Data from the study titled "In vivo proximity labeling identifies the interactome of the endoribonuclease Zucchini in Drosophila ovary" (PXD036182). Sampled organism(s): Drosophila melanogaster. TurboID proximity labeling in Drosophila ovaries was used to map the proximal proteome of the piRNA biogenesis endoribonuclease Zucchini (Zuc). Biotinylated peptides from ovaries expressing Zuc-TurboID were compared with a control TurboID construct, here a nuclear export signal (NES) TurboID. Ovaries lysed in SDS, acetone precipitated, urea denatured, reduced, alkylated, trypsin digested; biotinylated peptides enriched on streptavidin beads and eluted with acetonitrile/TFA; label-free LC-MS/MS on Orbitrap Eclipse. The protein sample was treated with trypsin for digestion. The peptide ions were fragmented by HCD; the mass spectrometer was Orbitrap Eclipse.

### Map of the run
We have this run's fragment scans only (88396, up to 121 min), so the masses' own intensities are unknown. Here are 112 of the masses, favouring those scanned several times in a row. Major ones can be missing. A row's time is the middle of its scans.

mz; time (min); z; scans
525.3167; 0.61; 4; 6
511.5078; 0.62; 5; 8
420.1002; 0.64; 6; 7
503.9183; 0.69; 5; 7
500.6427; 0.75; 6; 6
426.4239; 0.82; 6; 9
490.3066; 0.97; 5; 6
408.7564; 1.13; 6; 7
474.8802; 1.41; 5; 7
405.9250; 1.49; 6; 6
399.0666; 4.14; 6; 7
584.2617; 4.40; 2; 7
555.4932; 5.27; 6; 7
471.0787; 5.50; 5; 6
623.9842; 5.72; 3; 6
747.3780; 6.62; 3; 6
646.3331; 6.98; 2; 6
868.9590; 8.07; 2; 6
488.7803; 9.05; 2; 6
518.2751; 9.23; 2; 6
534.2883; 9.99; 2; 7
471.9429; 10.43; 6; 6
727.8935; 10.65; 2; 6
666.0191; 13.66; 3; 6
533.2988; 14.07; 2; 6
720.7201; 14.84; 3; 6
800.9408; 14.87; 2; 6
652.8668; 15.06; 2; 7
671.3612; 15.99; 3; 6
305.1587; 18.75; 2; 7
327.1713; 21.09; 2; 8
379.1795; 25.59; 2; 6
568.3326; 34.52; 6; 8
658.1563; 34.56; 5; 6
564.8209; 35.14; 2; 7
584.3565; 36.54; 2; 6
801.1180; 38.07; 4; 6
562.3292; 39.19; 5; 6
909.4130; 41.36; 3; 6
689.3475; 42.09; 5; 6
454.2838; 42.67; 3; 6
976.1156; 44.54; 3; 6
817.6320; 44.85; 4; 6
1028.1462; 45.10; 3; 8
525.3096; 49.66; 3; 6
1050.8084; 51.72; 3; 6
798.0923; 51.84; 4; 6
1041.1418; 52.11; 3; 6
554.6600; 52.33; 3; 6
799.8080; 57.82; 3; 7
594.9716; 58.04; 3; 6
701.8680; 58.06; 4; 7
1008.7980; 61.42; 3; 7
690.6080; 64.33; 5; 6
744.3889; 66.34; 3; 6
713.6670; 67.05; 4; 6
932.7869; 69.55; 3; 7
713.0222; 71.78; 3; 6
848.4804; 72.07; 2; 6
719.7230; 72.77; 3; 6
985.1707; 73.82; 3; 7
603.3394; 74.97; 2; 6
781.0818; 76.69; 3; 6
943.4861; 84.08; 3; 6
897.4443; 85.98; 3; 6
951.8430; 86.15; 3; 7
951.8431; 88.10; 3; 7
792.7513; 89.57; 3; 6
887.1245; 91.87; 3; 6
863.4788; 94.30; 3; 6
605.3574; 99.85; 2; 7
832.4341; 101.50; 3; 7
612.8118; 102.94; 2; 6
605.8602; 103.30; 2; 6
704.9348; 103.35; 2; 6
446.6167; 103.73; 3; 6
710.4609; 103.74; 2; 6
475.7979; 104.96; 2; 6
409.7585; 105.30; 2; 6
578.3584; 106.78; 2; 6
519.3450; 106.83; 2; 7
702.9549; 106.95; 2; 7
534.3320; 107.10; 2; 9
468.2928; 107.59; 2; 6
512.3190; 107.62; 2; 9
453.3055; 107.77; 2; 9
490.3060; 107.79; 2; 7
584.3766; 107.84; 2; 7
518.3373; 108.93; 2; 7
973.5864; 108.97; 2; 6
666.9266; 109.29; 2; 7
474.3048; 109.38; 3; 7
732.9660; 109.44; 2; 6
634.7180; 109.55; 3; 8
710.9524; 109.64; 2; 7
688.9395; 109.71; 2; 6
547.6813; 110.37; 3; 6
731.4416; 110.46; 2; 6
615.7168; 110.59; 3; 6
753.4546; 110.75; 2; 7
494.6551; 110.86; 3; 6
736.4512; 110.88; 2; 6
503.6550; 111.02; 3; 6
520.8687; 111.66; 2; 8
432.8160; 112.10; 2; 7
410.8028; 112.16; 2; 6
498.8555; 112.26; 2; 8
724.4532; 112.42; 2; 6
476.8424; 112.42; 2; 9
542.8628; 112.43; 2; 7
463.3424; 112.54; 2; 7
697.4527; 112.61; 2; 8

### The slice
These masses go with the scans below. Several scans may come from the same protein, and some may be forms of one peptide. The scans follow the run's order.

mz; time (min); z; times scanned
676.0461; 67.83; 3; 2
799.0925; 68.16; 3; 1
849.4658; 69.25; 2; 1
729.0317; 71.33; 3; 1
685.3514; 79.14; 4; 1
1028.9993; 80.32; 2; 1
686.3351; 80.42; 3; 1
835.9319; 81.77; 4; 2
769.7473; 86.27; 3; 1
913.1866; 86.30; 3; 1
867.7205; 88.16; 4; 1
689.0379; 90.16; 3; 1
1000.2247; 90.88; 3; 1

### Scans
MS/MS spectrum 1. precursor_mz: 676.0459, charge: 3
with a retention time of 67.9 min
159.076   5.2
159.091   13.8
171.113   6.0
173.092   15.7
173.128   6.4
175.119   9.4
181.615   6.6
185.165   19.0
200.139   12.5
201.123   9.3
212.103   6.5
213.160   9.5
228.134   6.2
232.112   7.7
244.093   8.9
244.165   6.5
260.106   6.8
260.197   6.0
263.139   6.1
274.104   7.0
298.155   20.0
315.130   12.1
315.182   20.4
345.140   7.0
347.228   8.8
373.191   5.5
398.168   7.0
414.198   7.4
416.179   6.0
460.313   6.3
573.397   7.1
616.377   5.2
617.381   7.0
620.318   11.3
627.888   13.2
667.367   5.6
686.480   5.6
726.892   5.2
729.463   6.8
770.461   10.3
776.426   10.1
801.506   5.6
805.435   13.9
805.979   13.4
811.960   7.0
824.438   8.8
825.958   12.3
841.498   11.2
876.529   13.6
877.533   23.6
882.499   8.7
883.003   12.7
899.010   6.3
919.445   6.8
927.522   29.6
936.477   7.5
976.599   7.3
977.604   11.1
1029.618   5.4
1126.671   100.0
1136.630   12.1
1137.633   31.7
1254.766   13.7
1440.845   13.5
Fragment annotation:
260.197  y2 +LK
347.228  y3 +S
460.313  y4 +L
573.397  y5 +L
686.480  y6 +I
801.506  y7 +D
1029.618  y9 +EV
1126.671  y10 +P
1254.766  y11 +K
627.888  y11++
1440.845  y12 +W
770.461  y13++ +V
805.979  y14++ +A
841.498  y15++ +A
899.010  y16++ +D
927.522  y17++ +G
173.092  b2 +AT
345.140  b4 +GD
416.179  b5 +A
212.103  b3-H2O
398.168  b5-H2O
159.076  internal TG
171.113  internal AV
173.128  internal LS-CO
201.123  internal LS
244.093  internal GDA
274.104  internal TGD
315.130  internal GDAA
315.182  internal WK
667.367  internal PEVDIL
159.091  W immonium
Best candidate: ATGDAAVWKPEVDILLSLK
Posterior probability: 99%
Other possibilities: nothing close
Protein: Methionine--tRNA ligase, cytoplasmic (MetRS, A1ZBE9)

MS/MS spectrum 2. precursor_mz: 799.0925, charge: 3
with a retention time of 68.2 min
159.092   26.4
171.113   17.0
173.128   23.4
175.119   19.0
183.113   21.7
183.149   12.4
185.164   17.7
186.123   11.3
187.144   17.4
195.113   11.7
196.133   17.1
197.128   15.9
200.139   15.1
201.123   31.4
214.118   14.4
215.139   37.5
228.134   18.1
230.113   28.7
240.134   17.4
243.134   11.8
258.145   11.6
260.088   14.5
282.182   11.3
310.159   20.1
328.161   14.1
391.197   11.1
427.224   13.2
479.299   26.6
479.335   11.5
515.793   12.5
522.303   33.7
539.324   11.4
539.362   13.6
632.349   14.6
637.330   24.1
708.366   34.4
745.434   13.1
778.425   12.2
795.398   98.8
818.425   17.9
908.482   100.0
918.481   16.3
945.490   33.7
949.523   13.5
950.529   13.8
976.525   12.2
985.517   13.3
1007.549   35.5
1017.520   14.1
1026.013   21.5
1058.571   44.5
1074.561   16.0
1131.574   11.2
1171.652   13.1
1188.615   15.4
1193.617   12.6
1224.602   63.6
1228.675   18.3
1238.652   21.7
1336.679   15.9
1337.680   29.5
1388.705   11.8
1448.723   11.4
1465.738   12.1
Fragment annotation:
175.119  y1 +R
522.303  y4 +IYA
637.330  y5 +D
708.366  y6 +A
795.398  y7 +S
908.482  y8 +L
1007.549  y9 +V
1224.602  y11 +GC[Carbamidomethyl]
1337.680  y12 +I
214.118  b2 +VN
328.161  b3 +N
945.490  b9
1058.571  b10 +I
1171.652  b11 +I
1228.675  b12 +G
1388.705  b13 +C[Carbamidomethyl]
310.159  y5-H2O++
985.517  b19-NH3++
186.123  a2
171.113  internal LG
173.128  internal LS-CO
183.113  internal LS-H2O
197.128  internal VP
200.139  internal NI-CO
201.123  internal LS
228.134  internal NI
632.349  internal PHLGNI
Best candidate: VNNVPHLGNIIGC[Carbamidomethyl]VLSADIYAR
Posterior probability: 99%
Other possibilities: nothing close
Protein: Methionine--tRNA ligase, cytoplasmic (MetRS, A1ZBE9)

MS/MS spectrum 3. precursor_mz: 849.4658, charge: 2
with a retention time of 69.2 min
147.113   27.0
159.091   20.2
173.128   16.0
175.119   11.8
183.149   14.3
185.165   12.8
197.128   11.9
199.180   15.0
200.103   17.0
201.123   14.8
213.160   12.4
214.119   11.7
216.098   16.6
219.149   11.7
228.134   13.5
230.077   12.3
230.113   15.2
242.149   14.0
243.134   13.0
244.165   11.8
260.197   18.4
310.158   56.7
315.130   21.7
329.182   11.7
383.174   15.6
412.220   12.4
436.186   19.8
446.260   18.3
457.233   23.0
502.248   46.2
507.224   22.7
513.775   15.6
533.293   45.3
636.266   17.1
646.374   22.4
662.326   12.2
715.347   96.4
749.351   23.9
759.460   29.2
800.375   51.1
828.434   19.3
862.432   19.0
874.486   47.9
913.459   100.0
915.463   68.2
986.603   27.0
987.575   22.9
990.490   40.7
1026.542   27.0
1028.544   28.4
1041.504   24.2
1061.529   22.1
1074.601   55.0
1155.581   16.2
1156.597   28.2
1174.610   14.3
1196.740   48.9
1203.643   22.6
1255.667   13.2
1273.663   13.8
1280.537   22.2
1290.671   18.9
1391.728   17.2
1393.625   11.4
Fragment annotation:
147.113  y1 +K
986.603  y9
1196.740  y11 +PL
216.098  b2 +TN
201.123  y2-NH3
Best candidate: TNDGNPLGLQLLMLAK
Posterior probability: 35%
Other possibilities: other, probability 65%
Protein: Methionine--tRNA ligase, cytoplasmic (MetRS, A1ZBE9), if the peptide is right

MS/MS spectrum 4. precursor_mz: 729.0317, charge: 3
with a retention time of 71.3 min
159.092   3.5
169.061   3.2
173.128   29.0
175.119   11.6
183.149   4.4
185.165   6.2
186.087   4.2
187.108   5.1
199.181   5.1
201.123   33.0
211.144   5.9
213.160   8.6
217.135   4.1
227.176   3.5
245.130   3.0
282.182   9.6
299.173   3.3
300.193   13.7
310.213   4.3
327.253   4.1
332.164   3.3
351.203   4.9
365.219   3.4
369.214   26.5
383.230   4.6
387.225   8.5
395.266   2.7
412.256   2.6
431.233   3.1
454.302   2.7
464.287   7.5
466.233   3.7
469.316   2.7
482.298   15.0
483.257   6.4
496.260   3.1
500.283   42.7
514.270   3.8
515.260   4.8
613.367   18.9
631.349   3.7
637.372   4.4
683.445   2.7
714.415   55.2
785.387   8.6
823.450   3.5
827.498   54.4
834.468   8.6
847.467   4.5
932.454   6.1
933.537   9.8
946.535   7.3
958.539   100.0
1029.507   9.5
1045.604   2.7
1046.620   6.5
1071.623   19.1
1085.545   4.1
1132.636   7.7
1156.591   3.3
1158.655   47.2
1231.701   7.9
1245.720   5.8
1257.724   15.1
Fragment annotation:
466.233  y4
785.387  y7 +GYV
932.454  y8 +F
1029.507  y9 +P
515.260  y9++
637.372  b5
823.450  b6 +W
1085.545  b8 +FD
1156.591  b9 +A
211.144  b2-NH3
159.092  W immonium
Best candidate: KVFYVWFDAPFGYVSMTK
Posterior probability: 90%
Other possibilities: nothing close
Protein: Methionine--tRNA ligase, cytoplasmic (MetRS, A1ZBE9)

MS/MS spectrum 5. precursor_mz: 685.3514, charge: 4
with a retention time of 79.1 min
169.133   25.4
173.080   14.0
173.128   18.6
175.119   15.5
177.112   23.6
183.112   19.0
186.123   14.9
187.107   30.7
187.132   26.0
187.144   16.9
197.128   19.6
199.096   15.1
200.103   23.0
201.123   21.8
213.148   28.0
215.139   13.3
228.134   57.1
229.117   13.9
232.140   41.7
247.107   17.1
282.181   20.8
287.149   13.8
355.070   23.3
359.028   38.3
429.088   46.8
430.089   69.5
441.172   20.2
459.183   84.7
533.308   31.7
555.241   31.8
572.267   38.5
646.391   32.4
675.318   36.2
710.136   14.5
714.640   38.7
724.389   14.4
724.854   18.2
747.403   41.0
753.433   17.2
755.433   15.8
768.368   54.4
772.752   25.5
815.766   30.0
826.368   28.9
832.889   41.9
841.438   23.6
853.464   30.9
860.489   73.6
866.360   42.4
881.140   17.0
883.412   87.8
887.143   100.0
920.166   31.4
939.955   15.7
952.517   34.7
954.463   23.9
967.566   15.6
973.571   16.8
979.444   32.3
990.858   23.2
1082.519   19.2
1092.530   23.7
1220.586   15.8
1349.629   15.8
Fragment annotation:
175.119  y1 +R
866.360  y6
979.444  y7 +L
1092.530  y8 +L
1220.586  y9 +Q
1349.629  y10 +E
675.318  y10++
724.854  y11++ +V
768.368  y12++ +S
832.889  y13++ +E
883.412  y14++ +T
939.955  y15++ +I
747.403  b7
860.489  b8 +I
973.571  b9 +I
187.107  a2
Best candidate: DVLKAGYIITESVEQLLC[Carbamidomethyl]QKC[Carbamidomethyl]DR
Posterior probability: 98%
Other possibilities: nothing close
Protein: Methionine--tRNA ligase, cytoplasmic (MetRS, A1ZBE9)

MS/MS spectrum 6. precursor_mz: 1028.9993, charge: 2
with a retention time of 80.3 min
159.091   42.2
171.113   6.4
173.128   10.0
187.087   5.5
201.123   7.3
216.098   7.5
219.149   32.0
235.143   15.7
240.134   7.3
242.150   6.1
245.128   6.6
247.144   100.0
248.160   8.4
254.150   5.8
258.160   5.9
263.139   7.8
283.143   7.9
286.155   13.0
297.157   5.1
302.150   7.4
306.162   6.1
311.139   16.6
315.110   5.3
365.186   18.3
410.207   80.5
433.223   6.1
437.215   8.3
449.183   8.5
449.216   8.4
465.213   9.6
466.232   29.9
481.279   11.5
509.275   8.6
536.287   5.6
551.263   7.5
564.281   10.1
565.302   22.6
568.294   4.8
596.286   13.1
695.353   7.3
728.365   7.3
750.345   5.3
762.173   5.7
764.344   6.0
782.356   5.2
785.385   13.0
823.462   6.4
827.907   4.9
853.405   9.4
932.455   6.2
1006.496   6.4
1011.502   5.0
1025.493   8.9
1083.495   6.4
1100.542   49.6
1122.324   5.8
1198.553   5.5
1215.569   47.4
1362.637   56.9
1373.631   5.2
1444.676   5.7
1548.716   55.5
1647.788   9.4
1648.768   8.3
Relative to scan 4, the neutral mass is about 128.09 Da lighter. Shared peaks include scan 4's y4, y7 and y8. Shifted by that mass: that scan's b5 to 509.275 (b4 here), b6 to 695.353 (b5 here).
Fragment annotation:
248.160  y2 +TK
466.232  y4 +SM
565.302  y5 +V
728.365  y6 +Y
785.385  y7 +G
932.455  y8 +F
1100.542  y10 +AP
1215.569  y11 +D
1362.637  y12 +F
1548.716  y13 +W
1647.788  y14 +V
247.144  b2 +VF
410.207  b3 +Y
509.275  b4 +V
695.353  b5 +W
1011.502  y9-H2O
1198.553  y11-NH3
219.149  a2
481.279  a4
235.143  internal YV-CO
245.128  internal PF
258.160  internal VW-CO
263.139  internal YV
283.143  internal FY-CO
286.155  internal VW
302.150  internal PFG
311.139  internal FY
433.223  internal VWF
449.183  internal WFD
449.216  internal YVW
465.213  internal PFGY
564.281  internal PFGYV
596.286  internal FYVW
159.091  W immonium
Best candidate: VFYVWFDAPFGYVSMTK
Posterior probability: 99%
Other possibilities: nothing close
Protein: Methionine--tRNA ligase, cytoplasmic (MetRS, A1ZBE9)

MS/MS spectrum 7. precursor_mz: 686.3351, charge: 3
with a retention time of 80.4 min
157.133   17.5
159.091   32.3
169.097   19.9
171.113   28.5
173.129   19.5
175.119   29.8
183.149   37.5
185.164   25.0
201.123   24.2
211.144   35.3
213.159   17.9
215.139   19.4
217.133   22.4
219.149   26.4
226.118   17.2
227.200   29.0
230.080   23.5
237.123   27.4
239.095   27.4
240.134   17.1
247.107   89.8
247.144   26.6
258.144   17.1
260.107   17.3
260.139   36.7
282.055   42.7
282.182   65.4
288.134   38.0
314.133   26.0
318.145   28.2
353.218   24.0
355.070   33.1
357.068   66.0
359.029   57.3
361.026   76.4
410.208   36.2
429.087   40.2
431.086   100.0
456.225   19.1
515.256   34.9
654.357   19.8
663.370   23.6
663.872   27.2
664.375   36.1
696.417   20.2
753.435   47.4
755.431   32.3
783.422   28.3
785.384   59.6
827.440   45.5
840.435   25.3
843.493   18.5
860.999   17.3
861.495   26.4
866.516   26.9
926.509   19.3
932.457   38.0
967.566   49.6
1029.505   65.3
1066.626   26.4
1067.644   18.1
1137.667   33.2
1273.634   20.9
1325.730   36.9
The same neutral mass as scan 6, at another charge and at about the same time. The peaks in common include that scan's b2, b3, y7 and y8.
Fragment annotation:
785.384  y7
932.457  y8 +F
1029.505  y9 +P
515.256  y9++
247.144  b2 +VF
410.208  b3 +Y
219.149  a2
159.091  W immonium
Best candidate: VFYVWFDAPFGYVSMTK
Posterior probability: 90%
Other possibilities: nothing close
Protein: Methionine--tRNA ligase, cytoplasmic (MetRS, A1ZBE9)
Apparently also in the isolation window: YTAPLAIGMAVTLGHLGTIR, 3+, precursor 685.72. Ions: y1 175.119, y6 696.417, y7 753.435, y8 866.516, y9 967.566, y11 1137.667, y13 1325.730

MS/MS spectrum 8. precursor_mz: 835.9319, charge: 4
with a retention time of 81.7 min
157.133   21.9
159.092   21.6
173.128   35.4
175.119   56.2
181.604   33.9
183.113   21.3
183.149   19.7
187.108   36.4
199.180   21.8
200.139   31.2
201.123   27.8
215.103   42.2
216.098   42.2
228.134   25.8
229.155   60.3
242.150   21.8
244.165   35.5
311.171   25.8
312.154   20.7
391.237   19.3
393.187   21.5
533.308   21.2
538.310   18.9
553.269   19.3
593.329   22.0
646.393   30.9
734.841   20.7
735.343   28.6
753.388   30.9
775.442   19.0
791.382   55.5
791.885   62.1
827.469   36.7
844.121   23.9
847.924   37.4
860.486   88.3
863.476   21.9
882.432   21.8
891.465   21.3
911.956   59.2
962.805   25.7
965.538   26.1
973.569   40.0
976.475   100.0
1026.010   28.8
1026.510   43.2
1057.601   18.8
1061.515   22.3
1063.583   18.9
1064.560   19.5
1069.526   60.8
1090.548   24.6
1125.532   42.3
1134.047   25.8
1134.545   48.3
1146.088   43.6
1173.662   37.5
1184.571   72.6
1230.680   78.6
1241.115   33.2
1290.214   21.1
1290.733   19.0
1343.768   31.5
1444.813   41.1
Relative to scan 5, this peptide measures about 602.32 Da heavier. Recurring here: that scan's b8, b9 and y1. Shifted by that mass, divided by the ion's charge: that scan's y10++ to 976.475 (y15++ here), y11++ to 1026.010 (y16++ here), y12++ to 1069.526 (y17++ here), y13++ to 1134.047 (y18++ here), y14++ to 1184.571 (y19++ here).
Fragment annotation:
175.119  y1 +R
311.171  y5++
734.841  y11++
791.382  y12++ +L
847.924  y13++ +L
911.956  y14++ +Q
976.475  y15++ +E
1026.010  y16++ +V
1069.526  y17++ +S
1134.047  y18++ +E
1184.571  y19++ +T
1241.115  y20++ +I
215.103  b2 +DV
860.486  b8
973.569  b9 +I
1125.532  y18-NH3++
1057.601  b10-NH3
593.329  b11-H2O++
187.108  a2
735.343  y11++ iso1
791.885  y12++ iso1
1026.510  y16++ iso1
1134.545  y18++ iso1
Best candidate: DVLKAGYIITESVEQLLC[Carbamidomethyl]QKC[Carbamidomethyl]DRFLADR
Posterior probability: 90%
Other possibilities: nothing close
Protein: Methionine--tRNA ligase, cytoplasmic (MetRS, A1ZBE9)

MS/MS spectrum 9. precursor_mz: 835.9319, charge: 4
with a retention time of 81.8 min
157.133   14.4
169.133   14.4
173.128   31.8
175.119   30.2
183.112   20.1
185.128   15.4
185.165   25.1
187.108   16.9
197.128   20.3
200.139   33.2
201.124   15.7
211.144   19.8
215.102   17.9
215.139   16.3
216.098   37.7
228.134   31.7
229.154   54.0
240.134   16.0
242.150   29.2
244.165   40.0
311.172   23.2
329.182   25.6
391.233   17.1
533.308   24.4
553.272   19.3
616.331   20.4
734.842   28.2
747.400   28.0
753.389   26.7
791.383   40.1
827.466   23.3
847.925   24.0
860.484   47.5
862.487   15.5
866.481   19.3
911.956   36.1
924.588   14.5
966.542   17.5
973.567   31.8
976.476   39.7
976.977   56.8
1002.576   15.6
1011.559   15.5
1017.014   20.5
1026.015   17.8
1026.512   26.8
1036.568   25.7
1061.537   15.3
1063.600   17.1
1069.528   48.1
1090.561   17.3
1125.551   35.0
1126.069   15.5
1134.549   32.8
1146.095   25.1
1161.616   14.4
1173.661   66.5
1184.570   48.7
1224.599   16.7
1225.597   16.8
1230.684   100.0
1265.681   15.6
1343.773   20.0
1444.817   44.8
The same precursor as scan 8 and at about the same time. The peaks in common include scan 8's y11++, y12++, y13++, y14++, y15++, y16++, y17++ and y19++.
Fragment annotation:
175.119  y1 +R
311.172  y5++
734.842  y11++
791.383  y12++ +L
847.925  y13++ +L
911.956  y14++ +Q
976.476  y15++ +E
1026.015  y16++ +V
1069.528  y17++ +S
1184.570  y19++ +TE
215.102  b2 +DV
747.400  b7
860.484  b8 +I
973.567  b9 +I
187.108  a2
976.977  y15++ iso1
1026.512  y16++ iso1
Best candidate: DVLKAGYIITESVEQLLC[Carbamidomethyl]QKC[Carbamidomethyl]DRFLADR
Posterior probability: 90%
Other possibilities: nothing close
Protein: Methionine--tRNA ligase, cytoplasmic (MetRS, A1ZBE9)

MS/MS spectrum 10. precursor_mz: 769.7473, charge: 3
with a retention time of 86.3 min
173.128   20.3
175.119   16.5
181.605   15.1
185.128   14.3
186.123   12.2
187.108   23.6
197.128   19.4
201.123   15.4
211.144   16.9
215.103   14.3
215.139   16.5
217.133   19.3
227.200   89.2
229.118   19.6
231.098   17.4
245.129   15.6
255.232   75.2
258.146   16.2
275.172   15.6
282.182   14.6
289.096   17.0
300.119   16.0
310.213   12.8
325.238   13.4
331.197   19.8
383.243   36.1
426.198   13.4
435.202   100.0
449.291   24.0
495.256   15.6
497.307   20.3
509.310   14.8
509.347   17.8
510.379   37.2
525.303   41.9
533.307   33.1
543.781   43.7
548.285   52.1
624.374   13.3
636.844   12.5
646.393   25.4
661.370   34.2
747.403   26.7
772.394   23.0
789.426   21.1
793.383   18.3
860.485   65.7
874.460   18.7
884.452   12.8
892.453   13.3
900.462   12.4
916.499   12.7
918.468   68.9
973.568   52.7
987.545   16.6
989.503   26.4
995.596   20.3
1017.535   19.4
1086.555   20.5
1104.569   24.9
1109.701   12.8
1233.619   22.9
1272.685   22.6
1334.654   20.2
Compared with scan 5, the neutral mass is about 431.16 Da lighter. Recurring here: scan 5's b7, b8 and b9. Shifted by that mass: scan 5's y6 to 435.202 (y3 here), y7 to 548.285 (y4 here), y8 to 661.370 (y5 here), y9 to 789.426 (y6 here), y10 to 918.468 (y7 here).
Fragment annotation:
275.172  y2 +QK
435.202  y3 +C[Carbamidomethyl]
548.285  y4 +L
661.370  y5 +L
789.426  y6 +Q
918.468  y7 +E
1017.535  y8 +V
1104.569  y9 +S
1233.619  y10 +E
1334.654  y11 +T
215.103  b2 +DV
747.403  b7
860.485  b8 +I
973.568  b9 +I
258.146  y2-NH3
772.394  y6-NH3
900.462  y7-H2O
1086.555  y9-H2O
543.781  y9-H2O++
509.310  b5-H2O
1272.685  b12-H2O
636.844  b12-H2O++
187.108  a2
197.128  internal IT-H2O
201.123  internal VE-CO
215.139  internal IT
229.118  internal VE
231.098  internal TE
289.096  internal C[Carbamidomethyl]Q
Best candidate: DVLKAGYIITESVEQLLC[Carbamidomethyl]QK
Posterior probability: 99%
Other possibilities: nothing close
Protein: Methionine--tRNA ligase, cytoplasmic (MetRS, A1ZBE9)

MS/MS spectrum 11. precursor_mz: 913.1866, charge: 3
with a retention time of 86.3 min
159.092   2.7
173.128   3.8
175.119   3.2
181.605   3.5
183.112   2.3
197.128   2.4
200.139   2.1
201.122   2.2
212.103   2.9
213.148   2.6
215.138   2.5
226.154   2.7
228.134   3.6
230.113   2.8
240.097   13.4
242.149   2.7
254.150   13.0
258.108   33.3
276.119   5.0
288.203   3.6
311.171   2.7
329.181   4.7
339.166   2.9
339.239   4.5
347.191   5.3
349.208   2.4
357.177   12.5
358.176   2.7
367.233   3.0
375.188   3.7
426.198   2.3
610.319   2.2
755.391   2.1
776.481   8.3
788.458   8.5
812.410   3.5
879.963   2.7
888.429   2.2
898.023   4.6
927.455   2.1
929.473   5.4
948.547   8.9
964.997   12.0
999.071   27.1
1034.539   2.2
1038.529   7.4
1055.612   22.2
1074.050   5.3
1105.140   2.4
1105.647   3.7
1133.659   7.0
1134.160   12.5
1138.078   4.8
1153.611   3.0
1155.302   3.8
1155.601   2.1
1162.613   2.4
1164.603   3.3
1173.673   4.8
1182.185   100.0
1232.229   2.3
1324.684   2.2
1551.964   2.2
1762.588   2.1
Fragment annotation:
175.119  y1 +R
288.203  y2 +L
1551.964  y13
776.481  y13++
898.023  y15++ +QD
948.547  y16++ +T
999.071  y17++ +T
1055.612  y18++ +I
1105.140  y19++ +V
1133.659  y20++ +G
1182.185  y21++ +P
276.119  b3 +SST
375.188  b4 +V
1173.673  y21-NH3++
258.108  b3-H2O
357.177  b4-H2O
610.319  b7-H2O
347.191  a4
173.128  internal TV-CO
183.112  internal TV-H2O
197.128  internal VP
200.139  internal IN-CO
201.122  internal TV
212.103  internal TQ-H2O
215.138  internal IT
228.134  internal IN
230.113  internal TQ
254.150  internal VPG
367.233  internal PGVI
1105.647  y19++ iso1
1134.160  y20++ iso1
Best candidate: SSTVPGVITTQDELVLLALINRELR
Posterior probability: 90%
Other possibilities: nothing close
Protein: Methionine--tRNA ligase, cytoplasmic (MetRS, A1ZBE9)

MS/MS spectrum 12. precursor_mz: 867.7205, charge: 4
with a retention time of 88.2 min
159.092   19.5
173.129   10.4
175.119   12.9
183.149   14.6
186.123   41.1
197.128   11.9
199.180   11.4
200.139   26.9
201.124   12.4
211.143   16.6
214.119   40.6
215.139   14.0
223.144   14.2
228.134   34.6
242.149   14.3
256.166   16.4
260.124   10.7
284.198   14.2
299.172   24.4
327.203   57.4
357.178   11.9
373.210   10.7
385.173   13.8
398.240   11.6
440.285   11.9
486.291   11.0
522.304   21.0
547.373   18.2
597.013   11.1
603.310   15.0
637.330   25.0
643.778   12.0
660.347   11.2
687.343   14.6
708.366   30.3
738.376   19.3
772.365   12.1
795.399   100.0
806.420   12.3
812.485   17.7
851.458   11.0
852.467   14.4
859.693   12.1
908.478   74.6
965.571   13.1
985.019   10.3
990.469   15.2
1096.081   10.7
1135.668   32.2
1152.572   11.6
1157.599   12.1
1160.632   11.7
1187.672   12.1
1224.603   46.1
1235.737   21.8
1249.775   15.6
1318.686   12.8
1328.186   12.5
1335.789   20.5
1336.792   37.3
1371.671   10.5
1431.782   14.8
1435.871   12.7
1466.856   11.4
Fragment annotation:
175.119  y1 +R
522.304  y4 +IYA
637.330  y5 +D
708.366  y6 +A
795.399  y7 +S
908.478  y8 +L
1224.603  y11 +GC[Carbamidomethyl]V
985.019  y18++
1328.186  y24++
214.119  b2 +NV
327.203  b3 +L
440.285  b4 +I
812.485  b8
660.347  y12-H2O++
186.123  a2
173.129  internal LS-CO
183.149  internal LP-CO
197.128  internal VP
200.139  internal NI-CO
201.124  internal LS
211.143  internal LP
215.139  internal IT
228.134  internal NI
260.124  internal TSA
284.198  internal IIG
373.210  internal ITSA
398.240  internal LGNI
687.343  internal PYVNNV
Best candidate: NVLITSALPYVNNVPHLGNIIGC[Carbamidomethyl]VLSADIYAR isolated at M+1
Posterior probability: 90%
Other possibilities: nothing close
Protein: Methionine--tRNA ligase, cytoplasmic (MetRS, A1ZBE9)

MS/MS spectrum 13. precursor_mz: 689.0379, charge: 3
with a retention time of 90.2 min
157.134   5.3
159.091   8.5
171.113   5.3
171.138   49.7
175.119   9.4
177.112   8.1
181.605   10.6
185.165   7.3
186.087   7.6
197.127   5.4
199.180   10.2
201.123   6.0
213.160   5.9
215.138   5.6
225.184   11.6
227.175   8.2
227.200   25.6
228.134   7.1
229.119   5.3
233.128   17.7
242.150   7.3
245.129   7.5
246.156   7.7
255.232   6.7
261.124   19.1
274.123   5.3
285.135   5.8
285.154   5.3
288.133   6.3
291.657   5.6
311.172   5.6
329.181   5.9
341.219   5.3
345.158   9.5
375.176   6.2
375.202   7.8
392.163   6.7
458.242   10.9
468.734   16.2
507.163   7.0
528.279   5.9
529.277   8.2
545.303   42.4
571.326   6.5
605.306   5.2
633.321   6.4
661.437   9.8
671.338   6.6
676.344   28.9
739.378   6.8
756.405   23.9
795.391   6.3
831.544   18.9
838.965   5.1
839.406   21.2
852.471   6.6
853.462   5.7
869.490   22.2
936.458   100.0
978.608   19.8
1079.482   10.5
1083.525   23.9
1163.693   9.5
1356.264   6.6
Fragment annotation:
175.119  y1 +R
246.156  y2 +A
545.303  y5 +PTT
676.344  y6 +M
839.406  y7 +Y
936.458  y8 +P
468.734  y8++
1083.525  y9 +F
345.158  b3 +IAC[Carbamidomethyl]
458.242  b4 +L
571.326  b5 +L
756.405  b7 +AN
869.490  b8 +L
528.279  y5-NH3
739.378  b7-NH3
852.471  b8-NH3
157.134  a2
186.087  internal AN
199.180  internal LL-CO
227.175  internal LL
228.134  internal NL
233.128  internal PY-CO
245.129  internal FP
261.124  internal PY
274.123  internal C[Carbamidomethyl]L
341.219  internal NLL
392.163  internal PYM
Best candidate: IAC[Carbamidomethyl]LLANLLFPYMPTTAR
Posterior probability: 99%
Other possibilities: nothing close
Protein: Methionine--tRNA ligase, cytoplasmic (MetRS, A1ZBE9)

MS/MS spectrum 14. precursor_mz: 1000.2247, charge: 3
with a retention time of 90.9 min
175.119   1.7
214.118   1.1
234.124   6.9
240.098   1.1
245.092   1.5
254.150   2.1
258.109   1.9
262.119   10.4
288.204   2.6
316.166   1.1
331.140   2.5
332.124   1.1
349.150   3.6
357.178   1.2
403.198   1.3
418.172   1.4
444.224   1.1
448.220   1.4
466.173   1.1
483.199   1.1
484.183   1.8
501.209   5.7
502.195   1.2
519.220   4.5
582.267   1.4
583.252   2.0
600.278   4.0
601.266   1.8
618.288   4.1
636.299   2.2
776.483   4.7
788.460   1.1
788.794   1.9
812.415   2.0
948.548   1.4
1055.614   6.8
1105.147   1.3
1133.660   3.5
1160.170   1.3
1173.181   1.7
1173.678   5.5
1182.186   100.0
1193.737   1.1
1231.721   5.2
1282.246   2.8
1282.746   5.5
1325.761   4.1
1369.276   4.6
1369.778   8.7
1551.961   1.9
Compared with scan 11, this peptide measures about 261.11 Da heavier. Recurring here: that scan's y2, y13, y13++, y16++, y18++, y19++, y20++ and y21++. Moved by the same mass: scan 11's b4 to 636.299 (b6 here).
Fragment annotation:
175.119  y1 +R
288.204  y2 +L
1551.961  y13
776.483  y13++
948.548  y16++ +TQD
1055.614  y18++ +IT
1105.147  y19++ +V
1133.660  y20++ +G
1182.186  y21++ +P
1231.721  y22++ +V
1282.246  y23++ +T
1325.761  y24++ +S
1369.276  y25++ +S
262.119  b2 +NF
349.150  b3 +S
636.299  b6 +STV
1193.737  y10-NH3
1173.181  y21-H2O++
1173.678  y21-NH3++
245.092  b2-NH3
331.140  b3-H2O
332.124  b3-NH3
418.172  b4-H2O
519.220  b5-H2O
618.288  b6-H2O
234.124  a2
254.150  internal VPG
1282.746  y23++ iso1
1369.778  y25++ iso1
Best candidate: NFSSTVPGVITTQDELVLLALINRELR
Posterior probability: 90%
Other possibilities: nothing close
Protein: Methionine--tRNA ligase, cytoplasmic (MetRS, A1ZBE9)

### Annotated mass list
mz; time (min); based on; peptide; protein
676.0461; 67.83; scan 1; ATGDAAVWKPEVDILLSLK; MetRS
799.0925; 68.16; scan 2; VNNVPHLGNIIGC[Carbamidomethyl]VLSADIYAR; MetRS
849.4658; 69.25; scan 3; TNDGNPLGLQLLMLAK (only a guess); MetRS, if the peptide is right
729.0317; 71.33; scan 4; KVFYVWFDAPFGYVSMTK; MetRS
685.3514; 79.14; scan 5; DVLKAGYIITESVEQLLC[Carbamidomethyl]QKC[Carbamidomethyl]DR; MetRS
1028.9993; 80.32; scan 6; VFYVWFDAPFGYVSMTK; MetRS
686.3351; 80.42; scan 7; VFYVWFDAPFGYVSMTK; MetRS
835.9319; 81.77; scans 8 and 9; DVLKAGYIITESVEQLLC[Carbamidomethyl]QKC[Carbamidomethyl]DRFLADR; MetRS
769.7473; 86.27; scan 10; DVLKAGYIITESVEQLLC[Carbamidomethyl]QK; MetRS
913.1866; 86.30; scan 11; SSTVPGVITTQDELVLLALINRELR; MetRS
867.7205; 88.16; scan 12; NVLITSALPYVNNVPHLGNIIGC[Carbamidomethyl]VLSADIYAR isolated at M+1; MetRS
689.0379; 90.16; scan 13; IAC[Carbamidomethyl]LLANLLFPYMPTTAR; MetRS
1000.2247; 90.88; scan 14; NFSSTVPGVITTQDELVLLALINRELR; MetRS

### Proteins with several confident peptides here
- Scans 1, 2, 4, 5, 6, 7, 8, 9, 10, 11, 12, 13 and 14: 11 peptides of Methionine--tRNA ligase, cytoplasmic (MetRS, A1ZBE9). These scans cover residues 255-286, 362-389, 503-520, 656-682, 740-757 and 982-1000 of its 1022 residues. Scan 3 may belong here too.